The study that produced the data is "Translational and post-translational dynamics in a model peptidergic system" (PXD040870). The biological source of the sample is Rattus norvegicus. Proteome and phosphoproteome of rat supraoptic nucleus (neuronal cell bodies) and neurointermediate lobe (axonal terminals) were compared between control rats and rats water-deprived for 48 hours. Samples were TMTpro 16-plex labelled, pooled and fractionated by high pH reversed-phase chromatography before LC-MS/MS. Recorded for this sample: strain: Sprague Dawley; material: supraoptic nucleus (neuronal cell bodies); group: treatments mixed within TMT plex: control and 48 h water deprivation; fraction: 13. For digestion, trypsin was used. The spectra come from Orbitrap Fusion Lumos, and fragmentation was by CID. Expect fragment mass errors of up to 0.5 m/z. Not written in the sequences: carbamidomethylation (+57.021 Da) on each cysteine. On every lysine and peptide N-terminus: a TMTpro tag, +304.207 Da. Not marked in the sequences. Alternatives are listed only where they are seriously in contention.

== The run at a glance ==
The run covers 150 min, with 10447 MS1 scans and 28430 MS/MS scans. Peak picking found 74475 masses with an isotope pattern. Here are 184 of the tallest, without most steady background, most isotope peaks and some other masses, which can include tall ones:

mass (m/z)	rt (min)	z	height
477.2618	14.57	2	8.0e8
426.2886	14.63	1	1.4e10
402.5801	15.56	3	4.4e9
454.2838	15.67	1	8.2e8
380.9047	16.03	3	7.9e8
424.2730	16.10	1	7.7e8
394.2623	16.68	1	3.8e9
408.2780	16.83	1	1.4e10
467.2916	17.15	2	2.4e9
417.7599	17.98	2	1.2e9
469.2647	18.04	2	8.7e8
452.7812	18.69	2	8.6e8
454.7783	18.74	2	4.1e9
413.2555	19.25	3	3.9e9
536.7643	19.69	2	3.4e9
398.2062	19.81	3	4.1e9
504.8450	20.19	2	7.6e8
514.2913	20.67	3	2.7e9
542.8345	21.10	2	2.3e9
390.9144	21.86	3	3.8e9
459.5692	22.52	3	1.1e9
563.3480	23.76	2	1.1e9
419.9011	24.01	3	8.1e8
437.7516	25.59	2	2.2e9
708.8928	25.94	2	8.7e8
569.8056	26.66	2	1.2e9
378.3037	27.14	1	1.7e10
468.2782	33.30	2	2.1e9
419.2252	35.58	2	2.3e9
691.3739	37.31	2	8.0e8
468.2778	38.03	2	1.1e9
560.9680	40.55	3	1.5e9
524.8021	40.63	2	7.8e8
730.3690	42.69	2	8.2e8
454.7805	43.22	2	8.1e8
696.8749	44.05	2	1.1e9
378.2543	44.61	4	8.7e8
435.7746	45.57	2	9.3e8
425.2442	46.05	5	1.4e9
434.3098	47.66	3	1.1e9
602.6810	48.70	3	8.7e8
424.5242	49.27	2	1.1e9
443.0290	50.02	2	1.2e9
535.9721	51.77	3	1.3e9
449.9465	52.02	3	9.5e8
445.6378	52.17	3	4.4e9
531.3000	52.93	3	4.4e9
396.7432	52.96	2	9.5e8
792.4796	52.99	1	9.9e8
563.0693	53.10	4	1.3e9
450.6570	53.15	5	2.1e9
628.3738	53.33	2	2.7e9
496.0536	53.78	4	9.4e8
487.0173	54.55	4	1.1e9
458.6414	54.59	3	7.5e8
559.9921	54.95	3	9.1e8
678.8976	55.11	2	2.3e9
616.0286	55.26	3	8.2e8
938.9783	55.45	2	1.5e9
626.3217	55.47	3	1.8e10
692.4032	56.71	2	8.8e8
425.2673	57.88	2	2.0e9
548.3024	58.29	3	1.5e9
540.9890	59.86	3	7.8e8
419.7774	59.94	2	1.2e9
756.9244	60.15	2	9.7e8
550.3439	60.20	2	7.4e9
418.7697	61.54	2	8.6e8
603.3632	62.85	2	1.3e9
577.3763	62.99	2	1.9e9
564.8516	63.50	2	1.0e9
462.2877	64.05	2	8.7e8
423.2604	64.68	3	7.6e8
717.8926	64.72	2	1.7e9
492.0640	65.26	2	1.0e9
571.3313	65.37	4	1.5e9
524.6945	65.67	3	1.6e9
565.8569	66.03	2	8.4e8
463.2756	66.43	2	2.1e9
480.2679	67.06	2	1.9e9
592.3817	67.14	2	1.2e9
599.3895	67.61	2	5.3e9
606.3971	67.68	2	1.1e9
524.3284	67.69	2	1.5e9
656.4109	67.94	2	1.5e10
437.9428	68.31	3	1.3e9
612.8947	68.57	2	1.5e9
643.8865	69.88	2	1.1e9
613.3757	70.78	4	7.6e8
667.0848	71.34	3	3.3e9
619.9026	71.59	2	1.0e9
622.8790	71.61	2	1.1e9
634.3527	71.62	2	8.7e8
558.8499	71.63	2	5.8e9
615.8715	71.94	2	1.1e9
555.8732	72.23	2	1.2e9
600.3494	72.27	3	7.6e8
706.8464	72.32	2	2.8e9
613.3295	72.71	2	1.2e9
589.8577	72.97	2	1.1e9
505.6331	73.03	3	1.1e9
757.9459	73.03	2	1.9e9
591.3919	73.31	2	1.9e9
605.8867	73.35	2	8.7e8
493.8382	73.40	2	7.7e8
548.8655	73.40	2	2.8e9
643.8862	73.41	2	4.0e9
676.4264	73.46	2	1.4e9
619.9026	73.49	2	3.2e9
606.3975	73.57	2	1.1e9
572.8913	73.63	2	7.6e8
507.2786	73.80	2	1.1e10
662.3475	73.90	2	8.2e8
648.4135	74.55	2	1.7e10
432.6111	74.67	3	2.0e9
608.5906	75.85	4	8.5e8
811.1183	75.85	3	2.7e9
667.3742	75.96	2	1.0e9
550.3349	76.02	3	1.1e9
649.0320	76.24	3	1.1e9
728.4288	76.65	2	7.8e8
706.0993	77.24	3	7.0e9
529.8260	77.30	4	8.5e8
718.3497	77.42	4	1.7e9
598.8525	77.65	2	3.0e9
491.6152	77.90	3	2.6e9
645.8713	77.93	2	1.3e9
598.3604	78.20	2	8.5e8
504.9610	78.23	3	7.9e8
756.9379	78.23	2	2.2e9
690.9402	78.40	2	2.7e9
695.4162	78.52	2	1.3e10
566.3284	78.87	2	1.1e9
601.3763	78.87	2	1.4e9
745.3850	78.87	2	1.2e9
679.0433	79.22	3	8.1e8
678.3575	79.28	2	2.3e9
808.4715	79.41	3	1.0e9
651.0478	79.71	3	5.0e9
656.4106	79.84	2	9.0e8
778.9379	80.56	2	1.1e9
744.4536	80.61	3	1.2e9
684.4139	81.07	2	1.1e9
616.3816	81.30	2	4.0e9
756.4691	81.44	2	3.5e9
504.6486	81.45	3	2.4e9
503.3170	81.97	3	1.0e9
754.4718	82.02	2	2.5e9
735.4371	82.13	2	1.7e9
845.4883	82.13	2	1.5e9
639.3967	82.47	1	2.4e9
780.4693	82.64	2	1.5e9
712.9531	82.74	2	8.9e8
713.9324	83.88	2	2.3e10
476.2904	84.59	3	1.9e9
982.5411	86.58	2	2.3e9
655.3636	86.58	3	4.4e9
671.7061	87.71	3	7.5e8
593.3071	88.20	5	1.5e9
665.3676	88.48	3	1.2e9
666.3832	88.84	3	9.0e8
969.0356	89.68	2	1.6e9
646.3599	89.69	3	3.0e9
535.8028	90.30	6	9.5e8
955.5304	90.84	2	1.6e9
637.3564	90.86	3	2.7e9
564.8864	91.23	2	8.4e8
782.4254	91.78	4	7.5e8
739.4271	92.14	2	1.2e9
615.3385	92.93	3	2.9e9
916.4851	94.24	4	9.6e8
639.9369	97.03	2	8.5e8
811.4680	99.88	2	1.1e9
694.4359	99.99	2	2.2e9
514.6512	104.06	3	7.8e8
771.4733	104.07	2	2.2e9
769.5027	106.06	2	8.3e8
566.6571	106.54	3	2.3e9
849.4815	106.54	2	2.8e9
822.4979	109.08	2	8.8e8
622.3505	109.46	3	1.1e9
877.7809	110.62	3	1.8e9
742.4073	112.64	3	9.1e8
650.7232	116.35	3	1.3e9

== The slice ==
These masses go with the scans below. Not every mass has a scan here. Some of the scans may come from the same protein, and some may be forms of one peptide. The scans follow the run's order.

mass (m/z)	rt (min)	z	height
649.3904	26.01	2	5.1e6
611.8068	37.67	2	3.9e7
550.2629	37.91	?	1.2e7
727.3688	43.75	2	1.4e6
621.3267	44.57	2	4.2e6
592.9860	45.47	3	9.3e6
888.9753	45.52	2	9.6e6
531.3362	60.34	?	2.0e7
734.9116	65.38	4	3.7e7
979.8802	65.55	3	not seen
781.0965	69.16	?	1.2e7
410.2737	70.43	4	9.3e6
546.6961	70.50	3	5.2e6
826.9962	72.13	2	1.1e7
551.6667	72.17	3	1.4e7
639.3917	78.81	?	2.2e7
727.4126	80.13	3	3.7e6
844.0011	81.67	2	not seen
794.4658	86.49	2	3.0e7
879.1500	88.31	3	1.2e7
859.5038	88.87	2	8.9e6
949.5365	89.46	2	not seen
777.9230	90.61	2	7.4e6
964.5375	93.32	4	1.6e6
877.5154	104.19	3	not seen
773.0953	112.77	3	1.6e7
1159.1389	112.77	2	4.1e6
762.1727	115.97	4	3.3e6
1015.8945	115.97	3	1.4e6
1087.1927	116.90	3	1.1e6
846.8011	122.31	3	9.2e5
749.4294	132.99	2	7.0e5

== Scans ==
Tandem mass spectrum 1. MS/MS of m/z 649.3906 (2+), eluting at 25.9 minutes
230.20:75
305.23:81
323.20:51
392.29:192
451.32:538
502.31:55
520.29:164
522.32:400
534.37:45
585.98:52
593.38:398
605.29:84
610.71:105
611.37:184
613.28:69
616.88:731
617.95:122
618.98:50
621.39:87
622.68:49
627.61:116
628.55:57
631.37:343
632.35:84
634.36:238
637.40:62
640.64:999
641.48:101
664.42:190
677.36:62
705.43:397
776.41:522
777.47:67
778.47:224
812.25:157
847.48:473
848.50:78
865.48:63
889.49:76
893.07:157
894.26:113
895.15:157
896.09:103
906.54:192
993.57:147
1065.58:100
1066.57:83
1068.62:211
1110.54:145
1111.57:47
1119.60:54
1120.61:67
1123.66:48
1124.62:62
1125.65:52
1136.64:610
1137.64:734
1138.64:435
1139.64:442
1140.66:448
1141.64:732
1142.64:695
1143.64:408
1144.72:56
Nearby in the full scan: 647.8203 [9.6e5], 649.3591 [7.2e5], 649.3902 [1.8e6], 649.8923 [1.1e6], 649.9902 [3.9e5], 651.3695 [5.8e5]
Proposed sequence: SQNAAAK, probability 99%
Fragment annotation: 392.29 is b1; 451.32 is y1; 502.31 is b2-H2O; 520.29 is b2; 522.32 is y2; 593.38 is y3; 634.36 is b3; 640.64 is precursor-H2O^2+; 664.42 is y4; 677.36 is a4; 705.43 is b4; 776.41 is b5; 777.47 is b5 13C; 778.47 is y5; 847.48 is b6; 848.50 is b6 13C; 889.49 is y6-NH3; 906.54 is y6

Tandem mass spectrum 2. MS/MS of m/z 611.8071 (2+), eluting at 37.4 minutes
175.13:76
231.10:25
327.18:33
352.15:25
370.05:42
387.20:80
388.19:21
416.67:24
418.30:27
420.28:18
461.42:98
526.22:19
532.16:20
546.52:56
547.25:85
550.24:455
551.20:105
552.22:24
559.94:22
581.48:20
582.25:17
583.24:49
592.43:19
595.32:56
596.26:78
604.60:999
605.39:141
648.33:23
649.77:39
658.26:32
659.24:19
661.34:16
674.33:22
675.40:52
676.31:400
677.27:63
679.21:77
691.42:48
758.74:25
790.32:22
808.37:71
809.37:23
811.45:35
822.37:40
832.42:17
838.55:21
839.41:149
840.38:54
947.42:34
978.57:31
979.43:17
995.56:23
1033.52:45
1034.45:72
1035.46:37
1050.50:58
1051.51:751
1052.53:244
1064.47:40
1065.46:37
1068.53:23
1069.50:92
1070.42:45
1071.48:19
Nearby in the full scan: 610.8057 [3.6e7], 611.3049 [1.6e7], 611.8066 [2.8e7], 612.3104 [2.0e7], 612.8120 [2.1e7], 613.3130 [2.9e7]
Proposed sequence: no reliable match

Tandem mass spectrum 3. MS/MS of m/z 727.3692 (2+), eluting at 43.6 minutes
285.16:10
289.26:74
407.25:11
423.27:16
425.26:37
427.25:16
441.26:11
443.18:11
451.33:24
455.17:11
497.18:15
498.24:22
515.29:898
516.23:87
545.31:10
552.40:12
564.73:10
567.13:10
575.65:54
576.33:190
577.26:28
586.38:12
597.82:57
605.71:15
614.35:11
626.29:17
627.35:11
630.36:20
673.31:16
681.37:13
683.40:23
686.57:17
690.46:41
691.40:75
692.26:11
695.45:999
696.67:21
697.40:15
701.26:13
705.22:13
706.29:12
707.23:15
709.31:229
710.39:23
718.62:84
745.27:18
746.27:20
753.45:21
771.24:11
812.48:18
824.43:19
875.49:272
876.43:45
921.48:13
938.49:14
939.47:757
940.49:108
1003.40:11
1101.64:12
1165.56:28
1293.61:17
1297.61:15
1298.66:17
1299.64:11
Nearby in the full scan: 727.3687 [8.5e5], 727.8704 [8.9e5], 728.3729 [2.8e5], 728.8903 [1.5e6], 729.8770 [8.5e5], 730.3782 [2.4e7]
Proposed sequence: SM(+15.99)TLADPENR, probability 98%
Fragment annotation: 289.26 is y2; 498.24 is y4-NH3; 515.29 is y4; 516.23 is y4 13C; 683.40 is y6-H2O; 718.62 is precursor-H2O^2+; 753.45 is b4; 939.47 is b6; 940.49 is b6 13C; 1165.56 is b8

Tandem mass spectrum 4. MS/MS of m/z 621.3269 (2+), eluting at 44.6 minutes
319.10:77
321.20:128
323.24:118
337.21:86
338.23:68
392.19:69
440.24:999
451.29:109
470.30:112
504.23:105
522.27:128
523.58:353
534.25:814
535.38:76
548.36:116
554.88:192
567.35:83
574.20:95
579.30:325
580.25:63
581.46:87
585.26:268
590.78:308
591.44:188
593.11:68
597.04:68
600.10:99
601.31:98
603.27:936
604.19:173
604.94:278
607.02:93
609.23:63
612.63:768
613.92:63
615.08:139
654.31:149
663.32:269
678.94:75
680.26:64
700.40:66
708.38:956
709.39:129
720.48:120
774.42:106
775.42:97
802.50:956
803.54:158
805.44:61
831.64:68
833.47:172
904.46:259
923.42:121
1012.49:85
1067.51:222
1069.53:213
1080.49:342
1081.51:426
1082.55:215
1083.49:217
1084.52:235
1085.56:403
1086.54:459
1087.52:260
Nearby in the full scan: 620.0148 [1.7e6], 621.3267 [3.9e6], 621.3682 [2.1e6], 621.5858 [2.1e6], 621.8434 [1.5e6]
Proposed sequence: NDEGIAYR, probability 99%
Fragment annotation: 392.19 is y3-NH3; 522.27 is y4; 534.25 is b2; 535.38 is b2 13C; 579.30 is y5; 580.25 is y5 13C; 612.63 is precursor-H2O^2+; 663.32 is b3; 708.38 is y6; 709.39 is y6 13C; 720.48 is b4; 833.47 is b5; 904.46 is b6; 1067.51 is b7

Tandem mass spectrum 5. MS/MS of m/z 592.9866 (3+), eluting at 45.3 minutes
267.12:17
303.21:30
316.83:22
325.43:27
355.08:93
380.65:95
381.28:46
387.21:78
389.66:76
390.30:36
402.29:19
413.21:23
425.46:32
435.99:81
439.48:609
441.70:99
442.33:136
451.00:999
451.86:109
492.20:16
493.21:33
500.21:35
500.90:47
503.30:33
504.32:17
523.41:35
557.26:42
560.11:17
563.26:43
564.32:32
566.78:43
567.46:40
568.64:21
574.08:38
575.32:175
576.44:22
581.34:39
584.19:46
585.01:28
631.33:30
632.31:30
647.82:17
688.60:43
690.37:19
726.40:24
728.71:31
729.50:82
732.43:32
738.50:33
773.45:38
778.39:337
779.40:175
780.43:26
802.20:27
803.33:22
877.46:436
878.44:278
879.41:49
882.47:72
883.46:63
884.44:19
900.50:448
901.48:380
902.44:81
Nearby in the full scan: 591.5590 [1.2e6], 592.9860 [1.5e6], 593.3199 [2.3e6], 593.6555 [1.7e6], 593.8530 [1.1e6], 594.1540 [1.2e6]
Proposed sequence: EESQVPATQTVQR, probability 99%
Fragment annotation: 303.21 is y2; 439.48 is b5^2+; 441.70 is y8-H2O^2+; 451.00 is y8^2+; 503.30 is y4; 563.26 is b2; 631.33 is y5; 632.31 is b3-H2O; 732.43 is y6; 778.39 is b4; 779.40 is b4 13C; 877.46 is b5; 878.44 is b5 13C; 900.50 is y8

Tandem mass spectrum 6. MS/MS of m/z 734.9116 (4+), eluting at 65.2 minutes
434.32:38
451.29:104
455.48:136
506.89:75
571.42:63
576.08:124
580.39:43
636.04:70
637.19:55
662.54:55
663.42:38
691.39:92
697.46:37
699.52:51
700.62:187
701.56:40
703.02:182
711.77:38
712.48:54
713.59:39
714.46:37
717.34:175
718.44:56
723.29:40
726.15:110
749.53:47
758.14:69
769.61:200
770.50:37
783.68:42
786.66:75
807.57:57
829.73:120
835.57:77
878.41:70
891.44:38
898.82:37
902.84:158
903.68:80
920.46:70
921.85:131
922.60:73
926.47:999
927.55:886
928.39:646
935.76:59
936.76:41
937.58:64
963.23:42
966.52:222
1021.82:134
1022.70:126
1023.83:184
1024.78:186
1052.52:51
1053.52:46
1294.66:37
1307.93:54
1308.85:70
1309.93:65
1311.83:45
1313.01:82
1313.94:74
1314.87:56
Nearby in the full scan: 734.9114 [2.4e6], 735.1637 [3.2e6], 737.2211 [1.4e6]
Proposed sequence: EQEAEKVDEEEKEK, probability 99%
Fragment annotation: 451.29 is y1; 580.39 is y2; 691.39 is b3; 700.62 is y6^2+; 703.02 is b7-H2O^2+; 726.15 is y10^3+; 758.14 is y7^2+; 769.61 is b8^2+; 807.57 is y8^2+; 891.44 is b5; 963.23 is b11^2+; 1023.83 is y9^2+

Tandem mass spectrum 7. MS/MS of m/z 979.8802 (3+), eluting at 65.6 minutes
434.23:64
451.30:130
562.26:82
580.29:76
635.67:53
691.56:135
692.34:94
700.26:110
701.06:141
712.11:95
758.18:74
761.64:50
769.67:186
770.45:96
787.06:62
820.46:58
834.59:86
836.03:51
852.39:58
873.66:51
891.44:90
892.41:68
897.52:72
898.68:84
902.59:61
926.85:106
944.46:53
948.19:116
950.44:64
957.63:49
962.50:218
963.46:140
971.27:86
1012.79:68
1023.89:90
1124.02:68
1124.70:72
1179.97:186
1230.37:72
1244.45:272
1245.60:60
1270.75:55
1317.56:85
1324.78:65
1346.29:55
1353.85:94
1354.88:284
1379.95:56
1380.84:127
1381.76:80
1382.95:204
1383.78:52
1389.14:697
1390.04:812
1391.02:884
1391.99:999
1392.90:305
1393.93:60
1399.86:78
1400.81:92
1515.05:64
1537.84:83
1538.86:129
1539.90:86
Proposed sequence: EQEAEKVDEEEKEK selected as M+1, probability 98%
Fragment annotation: 434.23 is b1; 451.30 is y1; 562.26 is b2; 580.29 is y2; 691.56 is b3; 712.11 is b7^2+; 758.18 is y7^2+; 769.67 is b8^2+; 891.44 is b5; 898.68 is b10^2+; 1012.79 is y3; 1023.89 is y9^2+; 1124.70 is y4-NH3; 1270.75 is y5; 1399.86 is y6; 1537.84 is b8

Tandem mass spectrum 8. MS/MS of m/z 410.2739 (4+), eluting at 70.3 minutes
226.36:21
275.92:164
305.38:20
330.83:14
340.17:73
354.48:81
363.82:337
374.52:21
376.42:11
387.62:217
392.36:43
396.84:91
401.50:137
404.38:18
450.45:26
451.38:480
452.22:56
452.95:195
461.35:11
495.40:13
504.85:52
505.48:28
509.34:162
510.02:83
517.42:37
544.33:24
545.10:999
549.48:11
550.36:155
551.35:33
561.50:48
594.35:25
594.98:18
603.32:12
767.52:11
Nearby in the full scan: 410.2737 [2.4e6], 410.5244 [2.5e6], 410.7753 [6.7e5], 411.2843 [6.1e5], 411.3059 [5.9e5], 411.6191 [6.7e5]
Proposed sequence: VLLHHLAVK, probability 99%
Fragment annotation: 226.36 is y1^2+; 275.92 is y2^2+; 363.82 is b7^3+; 396.84 is b8^3+; 451.38 is y1; 452.22 is y1 13C; 452.95 is b5^2+; 504.85 is y6^2+; 509.34 is b6^2+; 517.42 is b2; 545.10 is b7^2+; 550.36 is y2; 551.35 is y2 13C; 561.50 is y7^2+; 594.35 is b8^2+; 767.52 is b4

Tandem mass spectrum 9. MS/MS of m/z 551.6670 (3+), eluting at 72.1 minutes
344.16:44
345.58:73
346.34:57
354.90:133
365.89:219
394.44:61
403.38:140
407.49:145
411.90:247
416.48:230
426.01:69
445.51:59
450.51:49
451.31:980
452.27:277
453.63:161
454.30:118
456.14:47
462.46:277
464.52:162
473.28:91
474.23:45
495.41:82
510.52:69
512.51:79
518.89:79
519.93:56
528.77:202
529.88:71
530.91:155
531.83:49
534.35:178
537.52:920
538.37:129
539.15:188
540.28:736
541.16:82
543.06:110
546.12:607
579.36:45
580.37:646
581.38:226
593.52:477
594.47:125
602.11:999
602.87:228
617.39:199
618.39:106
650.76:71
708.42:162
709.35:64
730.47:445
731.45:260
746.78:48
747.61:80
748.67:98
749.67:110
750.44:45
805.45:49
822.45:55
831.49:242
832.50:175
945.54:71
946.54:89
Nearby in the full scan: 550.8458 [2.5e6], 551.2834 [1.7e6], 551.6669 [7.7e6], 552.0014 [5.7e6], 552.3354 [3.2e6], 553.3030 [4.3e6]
Proposed sequence: AQLLTNQEK, probability 99%
Fragment annotation: 354.90 is y3^2+; 365.89 is b4^2+; 407.49 is b5-H2O^2+; 411.90 is y4^2+; 416.48 is b5^2+; 451.31 is y1; 452.27 is y1 13C; 462.46 is y5^2+; 473.28 is b6^2+; 518.89 is y6^2+; 537.52 is b7^2+; 580.37 is y2; 581.38 is y2 13C; 602.11 is b8^2+; 617.39 is b3; 618.39 is b3 13C; 708.42 is y3; 709.35 is y3 13C; 730.47 is b4; 731.45 is b4 13C; 805.45 is y4-NH3; 822.45 is y4; 831.49 is b5; 945.54 is b6

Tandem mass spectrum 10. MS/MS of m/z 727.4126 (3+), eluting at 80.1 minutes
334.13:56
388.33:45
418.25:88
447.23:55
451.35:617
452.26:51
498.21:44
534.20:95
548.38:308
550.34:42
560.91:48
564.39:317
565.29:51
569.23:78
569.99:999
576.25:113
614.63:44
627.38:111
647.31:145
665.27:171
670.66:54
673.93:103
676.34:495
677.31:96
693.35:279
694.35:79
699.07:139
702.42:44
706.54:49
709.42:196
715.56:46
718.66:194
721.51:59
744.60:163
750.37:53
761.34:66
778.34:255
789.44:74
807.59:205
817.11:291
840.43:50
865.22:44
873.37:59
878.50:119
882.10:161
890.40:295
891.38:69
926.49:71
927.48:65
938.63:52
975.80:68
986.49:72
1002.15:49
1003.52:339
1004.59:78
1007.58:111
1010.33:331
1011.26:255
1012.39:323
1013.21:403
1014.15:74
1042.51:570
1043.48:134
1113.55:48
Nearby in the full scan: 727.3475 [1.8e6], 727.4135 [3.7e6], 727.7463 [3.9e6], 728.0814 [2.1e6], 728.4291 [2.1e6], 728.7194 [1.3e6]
Proposed sequence: ICDFSN(+0.98)ASKPK, probability 99%
Fragment annotation: 418.25 is b1; 451.35 is y1; 452.26 is y1 13C; 548.38 is y2; 550.34 is a2; 569.99 is y5^2+; 627.38 is y6^2+; 665.27 is a3; 693.35 is b3; 694.35 is b3 13C; 744.60 is y8^2+; 817.11 is b9^2+; 840.43 is b4; 882.10 is y10^2+; 1042.51 is b6; 1043.48 is b6 13C; 1113.55 is b7

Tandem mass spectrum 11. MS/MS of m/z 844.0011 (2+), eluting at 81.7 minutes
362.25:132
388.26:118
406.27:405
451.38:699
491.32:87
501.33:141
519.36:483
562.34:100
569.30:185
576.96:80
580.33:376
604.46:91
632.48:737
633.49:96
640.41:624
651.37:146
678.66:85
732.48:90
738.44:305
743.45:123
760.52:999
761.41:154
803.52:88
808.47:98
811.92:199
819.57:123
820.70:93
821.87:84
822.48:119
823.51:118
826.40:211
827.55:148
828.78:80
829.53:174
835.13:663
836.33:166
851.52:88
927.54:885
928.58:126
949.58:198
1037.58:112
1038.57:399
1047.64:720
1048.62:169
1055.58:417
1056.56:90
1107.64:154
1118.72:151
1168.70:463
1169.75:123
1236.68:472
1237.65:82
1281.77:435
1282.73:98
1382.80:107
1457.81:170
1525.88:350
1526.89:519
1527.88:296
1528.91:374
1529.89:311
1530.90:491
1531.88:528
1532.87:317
Proposed sequence: TIIQSPYEK, probability 99%
Fragment annotation: 406.27 is b1; 451.38 is y1; 491.32 is a2; 501.33 is b2-H2O; 519.36 is b2; 562.34 is y2-H2O; 580.33 is y2; 604.46 is a3; 632.48 is b3; 633.49 is b3 13C; 732.48 is a4; 743.45 is y3; 760.52 is b4; 761.41 is b4 13C; 819.57 is a5; 822.48 is y4-H2O; 829.53 is b5-H2O; 835.13 is precursor-H2O^2+; 927.54 is y5; 928.58 is y5 13C; 1037.58 is y6-H2O; 1055.58 is y6; 1056.56 is y6 13C; 1107.64 is b7; 1168.70 is y7; 1169.75 is y7 13C; 1236.68 is b8; 1237.65 is b8 13C; 1281.77 is y8; 1282.73 is y8 13C

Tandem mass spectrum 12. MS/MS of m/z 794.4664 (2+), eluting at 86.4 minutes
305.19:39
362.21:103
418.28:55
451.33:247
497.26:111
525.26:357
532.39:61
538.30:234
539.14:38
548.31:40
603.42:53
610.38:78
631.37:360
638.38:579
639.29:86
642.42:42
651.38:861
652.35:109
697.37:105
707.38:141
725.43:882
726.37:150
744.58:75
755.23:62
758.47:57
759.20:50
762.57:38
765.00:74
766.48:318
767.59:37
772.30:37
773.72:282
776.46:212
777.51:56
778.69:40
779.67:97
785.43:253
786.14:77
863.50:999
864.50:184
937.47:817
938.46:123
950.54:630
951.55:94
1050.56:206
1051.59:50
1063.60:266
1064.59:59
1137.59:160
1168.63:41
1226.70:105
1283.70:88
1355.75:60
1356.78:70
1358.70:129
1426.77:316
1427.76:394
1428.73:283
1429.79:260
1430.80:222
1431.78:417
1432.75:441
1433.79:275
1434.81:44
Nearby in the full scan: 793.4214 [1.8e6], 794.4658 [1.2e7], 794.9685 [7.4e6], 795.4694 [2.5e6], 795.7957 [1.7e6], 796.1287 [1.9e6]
Proposed sequence: GYLSPDLSK, probability 99%
Fragment annotation: 362.21 is b1; 451.33 is y1; 497.26 is a2; 525.26 is b2; 532.39 is y7^2+; 538.30 is y2; 539.14 is y2 13C; 610.38 is a3; 638.38 is b3; 639.29 is b3 13C; 651.38 is y3; 652.35 is y3 13C; 697.37 is a4; 707.38 is b4-H2O; 725.43 is b4; 726.37 is b4 13C; 766.48 is y4; 767.59 is y4 13C; 785.43 is precursor-H2O^2+; 863.50 is y5; 864.50 is y5 13C; 937.47 is b6; 938.46 is b6 13C; 950.54 is y6; 951.55 is y6 13C; 1050.56 is b7; 1051.59 is b7 13C; 1063.60 is y7; 1064.59 is y7 13C; 1137.59 is b8; 1226.70 is y8

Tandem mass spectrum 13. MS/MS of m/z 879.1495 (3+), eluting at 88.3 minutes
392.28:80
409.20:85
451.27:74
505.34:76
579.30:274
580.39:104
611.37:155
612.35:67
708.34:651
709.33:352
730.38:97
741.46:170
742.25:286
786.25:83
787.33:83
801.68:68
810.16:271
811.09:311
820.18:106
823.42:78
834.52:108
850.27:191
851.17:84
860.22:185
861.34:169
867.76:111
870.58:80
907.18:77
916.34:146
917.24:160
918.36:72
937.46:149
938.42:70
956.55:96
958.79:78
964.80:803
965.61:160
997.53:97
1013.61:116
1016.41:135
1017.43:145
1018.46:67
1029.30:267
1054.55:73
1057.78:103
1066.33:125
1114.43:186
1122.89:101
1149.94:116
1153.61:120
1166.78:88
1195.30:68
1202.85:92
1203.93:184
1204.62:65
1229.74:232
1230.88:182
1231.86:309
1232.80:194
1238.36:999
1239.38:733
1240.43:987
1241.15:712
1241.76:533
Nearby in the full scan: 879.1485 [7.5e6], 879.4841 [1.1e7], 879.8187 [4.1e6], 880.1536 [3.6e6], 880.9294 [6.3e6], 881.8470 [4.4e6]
Proposed sequence: SLSQNYGVLKNDEGIAYR, probability 99%
Fragment annotation: 392.28 is b1; 409.20 is y3; 505.34 is b2; 579.30 is y5; 580.39 is y5 13C; 708.34 is y6; 709.33 is y6 13C; 742.25 is y10^2+; 811.09 is y12-H2O^2+; 820.18 is y12^2+; 823.42 is y7; 834.52 is b5; 850.27 is b10^2+; 907.18 is b11^2+; 937.46 is y8; 938.42 is y8 13C; 958.79 is y14^2+; 964.80 is b12^2+; 997.53 is b6; 1029.30 is b13^2+; 1054.55 is b7; 1057.78 is b14^2+; 1066.33 is y16^2+; 1122.89 is y17^2+; 1149.94 is b16^2+; 1153.61 is b8

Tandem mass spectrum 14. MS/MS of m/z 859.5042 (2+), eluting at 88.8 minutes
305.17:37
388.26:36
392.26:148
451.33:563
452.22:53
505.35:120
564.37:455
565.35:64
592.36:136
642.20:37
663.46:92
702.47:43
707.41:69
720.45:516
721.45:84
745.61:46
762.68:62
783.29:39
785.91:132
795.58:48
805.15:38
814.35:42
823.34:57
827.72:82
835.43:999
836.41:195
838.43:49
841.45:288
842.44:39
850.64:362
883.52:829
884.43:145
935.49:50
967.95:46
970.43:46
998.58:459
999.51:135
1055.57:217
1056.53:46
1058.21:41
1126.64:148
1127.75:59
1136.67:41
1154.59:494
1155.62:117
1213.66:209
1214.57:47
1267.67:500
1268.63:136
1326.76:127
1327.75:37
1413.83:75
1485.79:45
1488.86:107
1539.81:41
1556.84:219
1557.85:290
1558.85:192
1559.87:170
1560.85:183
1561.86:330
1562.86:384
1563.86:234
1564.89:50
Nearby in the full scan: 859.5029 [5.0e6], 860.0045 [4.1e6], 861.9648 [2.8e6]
Proposed sequence: SLSQ(+0.98)NYGVLK, probability 65%; SLSQN(+0.98)YGVLK, probability 35%
Too few site-determining ions to place the modification firmly.
Fragment annotation for the first candidate: 392.26 is b1; 451.33 is y1; 452.22 is y1 13C; 505.35 is b2; 564.37 is y2 or a3; 592.36 is b3; 663.46 is y3; 702.47 is y4-H2O; 720.45 is y4; 835.43 is b5; 836.41 is b5 13C; 850.64 is precursor-H2O^2+; 883.52 is y5; 884.43 is y5 13C; 970.43 is a6; 998.58 is b6; 999.51 is b6 13C; 1055.57 is b7; 1056.53 is b7 13C; 1126.64 is y7; 1127.75 is y7 13C; 1136.67 is b8-H2O; 1154.59 is b8; 1155.62 is b8 13C; 1213.66 is y8; 1214.57 is y8 13C; 1267.67 is b9; 1268.63 is b9 13C; 1326.76 is y9; 1327.75 is y9 13C

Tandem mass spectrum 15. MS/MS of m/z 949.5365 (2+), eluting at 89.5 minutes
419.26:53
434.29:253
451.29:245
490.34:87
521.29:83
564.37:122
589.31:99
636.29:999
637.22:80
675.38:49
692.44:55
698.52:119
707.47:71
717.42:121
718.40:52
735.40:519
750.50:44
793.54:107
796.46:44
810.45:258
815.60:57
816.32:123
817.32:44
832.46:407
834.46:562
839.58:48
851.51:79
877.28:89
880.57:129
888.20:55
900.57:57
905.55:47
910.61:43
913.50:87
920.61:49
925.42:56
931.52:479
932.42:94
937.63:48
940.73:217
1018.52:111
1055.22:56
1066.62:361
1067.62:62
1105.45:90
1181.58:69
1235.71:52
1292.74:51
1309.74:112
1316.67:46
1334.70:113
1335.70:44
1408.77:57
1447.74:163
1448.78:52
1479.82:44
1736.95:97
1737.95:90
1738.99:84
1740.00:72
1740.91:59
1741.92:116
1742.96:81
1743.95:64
Proposed sequence: NAVQDWSTQIK, probability 99%
Fragment annotation: 419.26 is b1; 434.29 is y1-NH3; 451.29 is y1; 490.34 is b2; 564.37 is y2; 589.31 is b3; 675.38 is y3-NH3; 692.44 is y3; 717.42 is b4; 718.40 is b4 13C; 793.54 is y4; 832.46 is b5; 880.57 is y5; 940.73 is precursor-H2O^2+; 1018.52 is b6; 1066.62 is y6; 1067.62 is y6 13C; 1105.45 is b7; 1181.58 is y7; 1292.74 is y8-NH3; 1309.74 is y8; 1316.67 is b9-H2O; 1334.70 is b9; 1335.70 is b9 13C; 1408.77 is y9; 1447.74 is b10; 1448.78 is b10 13C; 1479.82 is y10

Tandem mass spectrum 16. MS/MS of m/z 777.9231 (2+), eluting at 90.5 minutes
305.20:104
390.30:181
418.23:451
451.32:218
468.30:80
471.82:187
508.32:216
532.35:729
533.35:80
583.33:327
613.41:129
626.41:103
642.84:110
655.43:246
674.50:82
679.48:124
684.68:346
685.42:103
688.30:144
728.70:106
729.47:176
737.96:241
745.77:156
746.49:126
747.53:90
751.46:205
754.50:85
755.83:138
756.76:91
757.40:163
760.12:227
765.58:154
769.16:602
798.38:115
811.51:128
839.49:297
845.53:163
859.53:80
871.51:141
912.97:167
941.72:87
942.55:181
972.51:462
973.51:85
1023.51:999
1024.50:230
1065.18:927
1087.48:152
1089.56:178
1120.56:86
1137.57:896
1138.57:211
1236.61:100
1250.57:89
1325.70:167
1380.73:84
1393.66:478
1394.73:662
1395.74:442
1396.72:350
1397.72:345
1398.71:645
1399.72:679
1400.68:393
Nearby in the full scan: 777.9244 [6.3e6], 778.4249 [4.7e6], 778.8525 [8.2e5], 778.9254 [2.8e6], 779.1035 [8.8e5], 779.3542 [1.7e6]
Proposed sequence: LNPQNAFFSGR, probability 99%
Fragment annotation: 390.30 is a1; 418.23 is b1; 532.35 is b2; 533.35 is b2 13C; 613.41 is y5; 729.47 is a4; 757.40 is b4; 769.16 is precursor-H2O^2+; 798.38 is y7; 871.51 is b5; 942.55 is b6; 1023.51 is y9; 1024.50 is y9 13C; 1089.56 is b7; 1120.56 is y10-NH3; 1137.57 is y10; 1138.57 is y10 13C; 1236.61 is b8; 1380.73 is b10

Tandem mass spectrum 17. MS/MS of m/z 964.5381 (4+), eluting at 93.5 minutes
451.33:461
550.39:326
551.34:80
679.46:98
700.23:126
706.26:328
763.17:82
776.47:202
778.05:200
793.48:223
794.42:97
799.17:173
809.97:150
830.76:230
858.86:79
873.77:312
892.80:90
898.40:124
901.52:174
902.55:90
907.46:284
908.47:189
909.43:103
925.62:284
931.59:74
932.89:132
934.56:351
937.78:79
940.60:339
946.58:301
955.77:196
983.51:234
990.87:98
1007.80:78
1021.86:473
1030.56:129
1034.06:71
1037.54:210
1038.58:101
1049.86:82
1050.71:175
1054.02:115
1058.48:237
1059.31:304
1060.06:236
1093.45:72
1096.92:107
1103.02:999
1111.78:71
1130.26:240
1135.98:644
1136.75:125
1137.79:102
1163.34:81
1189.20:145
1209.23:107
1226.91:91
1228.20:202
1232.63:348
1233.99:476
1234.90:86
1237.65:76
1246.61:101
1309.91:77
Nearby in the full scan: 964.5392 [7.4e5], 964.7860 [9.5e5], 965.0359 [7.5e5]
Proposed sequence: KNICWGTQSKPLYETVEDNEVK, probability 99%
Fragment annotation: 451.33 is y1; 550.39 is y2; 551.34 is y2 13C; 679.46 is y3; 776.47 is y4-NH3 or b12^3+; 793.48 is y4; 794.42 is y4 13C; 799.17 is b8^2+; 873.77 is b14^3+; 907.46 is b15^3+; 940.60 is b16^3+; 946.58 is b3-H2O; 983.51 is b17^3+; 1021.86 is b18^3+; 1037.54 is y6; 1038.58 is y6 13C; 1103.02 is b20^3+; 1130.26 is y14^2+; 1135.98 is b21^3+; 1237.65 is y8; 1309.91 is b14^2+

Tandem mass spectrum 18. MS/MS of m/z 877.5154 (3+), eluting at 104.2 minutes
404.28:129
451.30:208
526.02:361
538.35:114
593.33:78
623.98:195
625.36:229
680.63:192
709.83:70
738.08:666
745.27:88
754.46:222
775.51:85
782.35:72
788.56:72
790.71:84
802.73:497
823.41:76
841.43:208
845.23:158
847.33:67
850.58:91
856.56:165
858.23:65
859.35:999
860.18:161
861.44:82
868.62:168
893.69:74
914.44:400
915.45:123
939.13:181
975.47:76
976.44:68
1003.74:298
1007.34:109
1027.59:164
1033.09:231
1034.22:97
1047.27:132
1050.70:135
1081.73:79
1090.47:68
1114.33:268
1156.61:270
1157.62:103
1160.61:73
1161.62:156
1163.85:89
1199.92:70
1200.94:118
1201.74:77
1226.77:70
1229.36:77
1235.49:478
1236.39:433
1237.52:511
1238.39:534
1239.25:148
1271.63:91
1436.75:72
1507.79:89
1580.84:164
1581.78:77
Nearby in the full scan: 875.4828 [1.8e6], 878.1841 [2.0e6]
Proposed sequence: VTLKPVLDEICESSK, probability 99%
Fragment annotation: 404.28 is b1; 451.30 is y1; 526.02 is b4^2+; 538.35 is y2; 623.98 is b6^2+; 625.36 is y3; 680.63 is b7^2+; 738.08 is b8^2+; 754.46 is y4; 802.73 is b9^2+; 859.35 is b10^2+; 914.44 is y5; 915.45 is y5 13C; 939.13 is b11^2+; 1003.74 is b12^2+; 1007.34 is y12^2+; 1027.59 is y6; 1047.27 is b13^2+; 1050.70 is b4; 1081.73 is b14-H2O^2+; 1114.33 is y14^2+; 1156.61 is y7; 1157.62 is y7 13C; 1271.63 is y8; 1580.84 is y11; 1581.78 is y11 13C

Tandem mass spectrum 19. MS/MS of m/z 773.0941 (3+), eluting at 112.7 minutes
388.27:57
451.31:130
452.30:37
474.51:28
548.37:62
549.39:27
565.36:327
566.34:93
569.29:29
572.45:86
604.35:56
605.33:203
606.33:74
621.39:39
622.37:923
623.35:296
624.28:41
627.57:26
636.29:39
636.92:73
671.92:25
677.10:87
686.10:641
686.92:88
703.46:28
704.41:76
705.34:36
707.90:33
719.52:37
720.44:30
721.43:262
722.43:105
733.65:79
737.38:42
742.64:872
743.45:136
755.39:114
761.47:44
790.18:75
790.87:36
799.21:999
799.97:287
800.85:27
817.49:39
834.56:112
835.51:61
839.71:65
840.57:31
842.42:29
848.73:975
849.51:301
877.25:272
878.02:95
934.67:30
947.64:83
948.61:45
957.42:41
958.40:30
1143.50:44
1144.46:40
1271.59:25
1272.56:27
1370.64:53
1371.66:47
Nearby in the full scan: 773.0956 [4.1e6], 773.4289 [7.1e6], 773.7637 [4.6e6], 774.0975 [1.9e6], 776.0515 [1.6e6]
Proposed sequence: TYSWDN(+0.98)AQVLLVGNK, probability 90%
Fragment annotation: 451.31 is y1; 452.30 is y1 13C; 548.37 is y2-NH3; 549.39 is y2-NH3 13C; 565.36 is y2; 566.34 is y2 13C; 569.29 is b2; 572.45 is b7^2+; 604.35 is y3-H2O; 605.33 is y3-NH3; 606.33 is y3-NH3 13C; 622.37 is y3; 636.29 is b8^2+; 677.10 is b9-H2O^2+; 686.10 is b9^2+; 703.46 is y4-H2O; 704.41 is y4-NH3; 705.34 is y4-NH3 13C; 721.43 is y4; 722.43 is y4 13C; 742.64 is b10^2+; 799.21 is b11^2+; 817.49 is y5-NH3; 834.56 is y5; 835.51 is y5 13C; 842.42 is b4; 848.73 is b12^2+; 877.25 is b13^2+; 947.64 is y6; 948.61 is y6 13C; 957.42 is b5; 958.40 is b5 13C; 1143.50 is b7; 1144.46 is b7 13C; 1271.59 is b8; 1370.64 is b9; 1371.66 is b9 13C

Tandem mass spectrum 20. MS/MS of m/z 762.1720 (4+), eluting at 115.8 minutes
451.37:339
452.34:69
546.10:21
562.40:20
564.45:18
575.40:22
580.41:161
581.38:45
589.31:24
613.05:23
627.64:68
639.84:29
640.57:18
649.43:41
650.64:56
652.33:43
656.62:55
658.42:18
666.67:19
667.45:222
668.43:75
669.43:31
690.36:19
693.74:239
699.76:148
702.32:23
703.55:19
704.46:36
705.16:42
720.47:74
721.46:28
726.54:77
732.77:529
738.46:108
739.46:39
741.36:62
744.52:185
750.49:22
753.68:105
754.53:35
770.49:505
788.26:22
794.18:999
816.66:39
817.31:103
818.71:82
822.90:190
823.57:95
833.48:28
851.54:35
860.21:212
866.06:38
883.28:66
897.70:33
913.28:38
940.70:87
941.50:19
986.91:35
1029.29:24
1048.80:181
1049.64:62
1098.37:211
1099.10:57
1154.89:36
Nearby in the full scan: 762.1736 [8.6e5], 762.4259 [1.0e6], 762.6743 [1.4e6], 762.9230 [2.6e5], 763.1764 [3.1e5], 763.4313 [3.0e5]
Proposed sequence: ALEKVEEVEEDSEVLASEK, probability 99%
Fragment annotation: 451.37 is y1; 452.34 is y1 13C; 562.40 is y2-H2O; 580.41 is y2; 581.38 is y2 13C; 649.43 is y3-H2O; 667.45 is y3; 668.43 is y3 13C; 720.47 is y4-H2O; 738.46 is y4; 739.46 is y4 13C; 770.49 is y11^2+; 818.71 is b9^2+; 851.54 is y5; 883.28 is b10^2+; 940.70 is b11^2+; 1048.80 is b13^2+; 1098.37 is b14^2+; 1154.89 is b15^2+

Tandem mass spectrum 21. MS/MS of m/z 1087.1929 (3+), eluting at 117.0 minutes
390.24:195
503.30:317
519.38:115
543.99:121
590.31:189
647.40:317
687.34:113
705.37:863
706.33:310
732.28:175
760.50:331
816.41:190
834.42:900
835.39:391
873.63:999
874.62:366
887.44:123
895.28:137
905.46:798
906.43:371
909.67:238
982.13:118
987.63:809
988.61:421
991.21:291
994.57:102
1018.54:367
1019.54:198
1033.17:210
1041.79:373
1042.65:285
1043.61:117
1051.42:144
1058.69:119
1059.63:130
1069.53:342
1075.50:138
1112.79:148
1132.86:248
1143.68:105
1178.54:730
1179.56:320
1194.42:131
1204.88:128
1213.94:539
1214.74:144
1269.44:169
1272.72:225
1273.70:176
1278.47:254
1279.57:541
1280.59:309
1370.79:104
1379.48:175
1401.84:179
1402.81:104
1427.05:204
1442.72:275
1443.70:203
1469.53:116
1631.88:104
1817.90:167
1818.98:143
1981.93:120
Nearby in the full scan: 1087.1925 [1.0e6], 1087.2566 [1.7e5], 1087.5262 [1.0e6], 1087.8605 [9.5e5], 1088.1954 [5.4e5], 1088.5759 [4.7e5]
Proposed sequence: TLQLLNVGEEDDGEYTCLAEN(+0.98)SLGSAR, probability 98%
Fragment annotation: 390.24 is y4; 503.30 is y5; 519.38 is b2; 543.99 is b7^2+; 590.31 is y6; 647.40 is b3; 687.34 is y7-H2O; 705.37 is y7; 706.33 is y7 13C; 760.50 is b4; 816.41 is y8-H2O or b12^2+; 834.42 is y8; 835.39 is y8 13C; 873.63 is b5; 874.62 is b5 13C; 887.44 is y9-H2O; 905.46 is y9; 906.43 is y9 13C; 909.67 is b14^2+; 982.13 is b15-H2O^2+; 987.63 is b6; 988.61 is b6 13C; 991.21 is b15^2+; 994.57 is y18^2+; 1018.54 is y10; 1019.54 is y10 13C; 1041.79 is b16^2+; 1112.79 is b17-H2O^2+; 1143.68 is b8; 1178.54 is y11; 1179.56 is y11 13C; 1194.42 is y22^2+; 1204.88 is b19-H2O^2+; 1213.94 is b19^2+; 1272.72 is b9; 1273.70 is b9 13C; 1278.47 is b20^2+; 1279.57 is y12; 1280.59 is y12 13C; 1379.48 is b22^2+; 1401.84 is b10; 1402.81 is b10 13C; 1442.72 is y13; 1443.70 is y13 13C; 1631.88 is b12; 1817.90 is b14; 1818.98 is b14 13C

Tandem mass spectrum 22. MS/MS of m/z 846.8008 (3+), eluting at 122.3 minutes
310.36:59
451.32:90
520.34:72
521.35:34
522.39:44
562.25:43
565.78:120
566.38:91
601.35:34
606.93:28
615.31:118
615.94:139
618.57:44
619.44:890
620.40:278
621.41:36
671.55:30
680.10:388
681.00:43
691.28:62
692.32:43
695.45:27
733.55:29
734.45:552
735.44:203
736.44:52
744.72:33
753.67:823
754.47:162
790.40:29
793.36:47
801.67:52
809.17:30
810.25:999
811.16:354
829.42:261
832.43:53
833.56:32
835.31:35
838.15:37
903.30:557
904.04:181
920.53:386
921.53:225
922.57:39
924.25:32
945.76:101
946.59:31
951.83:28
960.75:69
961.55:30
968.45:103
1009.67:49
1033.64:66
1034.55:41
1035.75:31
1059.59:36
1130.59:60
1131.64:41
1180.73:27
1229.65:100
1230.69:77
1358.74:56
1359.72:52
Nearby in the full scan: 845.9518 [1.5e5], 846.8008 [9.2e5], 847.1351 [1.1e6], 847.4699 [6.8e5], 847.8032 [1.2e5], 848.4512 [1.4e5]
Proposed sequence: TNPSQLNAVEFLWDPAK, probability 99%
Fragment annotation: 310.36 is y3^2+; 451.32 is y1; 520.34 is b2; 521.35 is b2 13C; 522.39 is y2; 565.78 is b8^2+; 615.31 is b9^2+; 619.44 is y3; 620.40 is y3 13C; 680.10 is b10^2+; 734.45 is y4; 735.44 is y4 13C; 753.67 is b11^2+; 810.25 is b12^2+; 832.43 is b5; 833.56 is b5 13C; 903.30 is b13^2+; 920.53 is y5; 921.53 is y5 13C; 1033.64 is y6; 1034.55 is y6 13C; 1059.59 is b7; 1130.59 is b8; 1131.64 is b8 13C; 1180.73 is y7; 1229.65 is b9; 1230.69 is b9 13C; 1358.74 is b10; 1359.72 is b10 13C

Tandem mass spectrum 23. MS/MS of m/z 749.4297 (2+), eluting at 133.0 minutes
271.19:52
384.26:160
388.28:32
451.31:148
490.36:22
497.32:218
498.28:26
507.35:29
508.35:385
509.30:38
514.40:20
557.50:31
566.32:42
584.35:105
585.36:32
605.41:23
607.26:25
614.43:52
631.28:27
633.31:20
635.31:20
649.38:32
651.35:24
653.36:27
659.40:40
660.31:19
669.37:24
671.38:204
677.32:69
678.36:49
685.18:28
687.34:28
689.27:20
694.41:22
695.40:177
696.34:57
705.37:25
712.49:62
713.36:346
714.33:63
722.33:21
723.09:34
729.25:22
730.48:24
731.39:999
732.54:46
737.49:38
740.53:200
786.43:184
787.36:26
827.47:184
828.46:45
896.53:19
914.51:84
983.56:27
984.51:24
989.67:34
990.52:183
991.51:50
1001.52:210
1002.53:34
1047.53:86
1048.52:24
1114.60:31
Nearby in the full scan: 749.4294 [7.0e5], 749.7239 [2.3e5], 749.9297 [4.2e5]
Proposed sequence: no peptide assigned

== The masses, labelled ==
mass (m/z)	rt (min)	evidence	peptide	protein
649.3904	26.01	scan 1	SQNAAAK	Mrps30
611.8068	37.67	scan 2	unknown	-
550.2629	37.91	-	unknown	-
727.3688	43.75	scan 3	SM(+15.99)TLADPENR	Sntb1
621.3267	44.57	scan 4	NDEGIAYR	Prdx2
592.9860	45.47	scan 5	EESQVPATQTVQR	Akap12
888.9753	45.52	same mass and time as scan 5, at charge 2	EESQVPATQTVQR	Akap12
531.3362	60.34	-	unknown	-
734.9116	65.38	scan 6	EQEAEKVDEEEKEK	Akap12
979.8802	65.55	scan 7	EQEAEKVDEEEKEK selected as M+1	Akap12
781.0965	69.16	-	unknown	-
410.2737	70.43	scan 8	VLLHHLAVK	L1cam
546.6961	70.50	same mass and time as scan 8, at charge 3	VLLHHLAVK	L1cam
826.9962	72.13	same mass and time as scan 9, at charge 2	AQLLTNQEK	Mrps30
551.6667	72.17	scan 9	AQLLTNQEK	Mrps30
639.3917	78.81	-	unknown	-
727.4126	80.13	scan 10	ICDFSN(+0.98)ASKPK	Hsd17b4
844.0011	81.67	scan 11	TIIQSPYEK	Sntb1
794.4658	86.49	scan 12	GYLSPDLSK	Araf
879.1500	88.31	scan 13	SLSQNYGVLKNDEGIAYR	Prdx2
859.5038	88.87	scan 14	SLSQ(+0.98)NYGVLK (site uncertain)	Prdx2
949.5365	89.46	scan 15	NAVQDWSTQIK	Rab3a (or a close relative)
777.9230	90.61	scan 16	LNPQNAFFSGR	Hsd17b4
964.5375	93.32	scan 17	KNICWGTQSKPLYETVEDNEVK	Mrps30
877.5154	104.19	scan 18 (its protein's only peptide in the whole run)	VTLKPVLDEICESSK	Rasa2 (rests on one peptide)
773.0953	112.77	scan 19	TYSWDN(+0.98)AQVLLVGNK	Rab3a (or a close relative)
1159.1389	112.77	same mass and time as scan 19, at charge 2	TYSWDN(+0.98)AQVLLVGNK	Rab3a (or a close relative)
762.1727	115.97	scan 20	ALEKVEEVEEDSEVLASEK	Akap12
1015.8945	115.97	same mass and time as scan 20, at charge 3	ALEKVEEVEEDSEVLASEK	Akap12
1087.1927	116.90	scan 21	TLQLLNVGEEDDGEYTCLAEN(+0.98)SLGSAR	L1cam
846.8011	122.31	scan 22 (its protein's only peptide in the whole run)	TNPSQLNAVEFLWDPAK	Ubp1 (rests on one peptide)
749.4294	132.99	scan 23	unknown	-

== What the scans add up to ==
- Scans 1, 9 and 17: 3 peptides of Mitochondrial ribosomal protein S30 (Mrps30, A0A8I6AUY4). These scans cover residues 17-23, 409-430 and 453-461 of its 467 residues.
- Scans 3 and 11: 2 peptides of Beta-1-syntrophin (Sntb1, A6HRH8). These scans cover residues 255-264 and 478-486 of its 539 residues.
- Scans 4, 13 and 14: 3 peptides of Peroxiredoxin-2 (Prdx2, P35704). These scans cover residues 110-127 of its 198 residues.
- Scans 5, 6, 7 and 20: 3 peptides of A-kinase anchor protein 12 (Akap12, Q5QD51). These scans cover residues 317-330, 1031-1043 and 1048-1066 of its 1687 residues.
- Scans 8 and 21: 2 peptides of Neural cell adhesion molecule L1 (L1cam, Q05695). These scans cover residues 295-321 and 1096-1104 of its 1259 residues.
- Scans 10 and 16: 2 peptides of Peroxisomal multifunctional enzyme type 2 (Hsd17b4, P97852). These scans cover residues 276-286 and 702-712 of its 735 residues.
- Scans 15 and 19: 2 peptides of Ras-related protein Rab-3A (Rab3a, P63012). These scans cover residues 111-136 of its 220 residues. Each could also come from a close relative.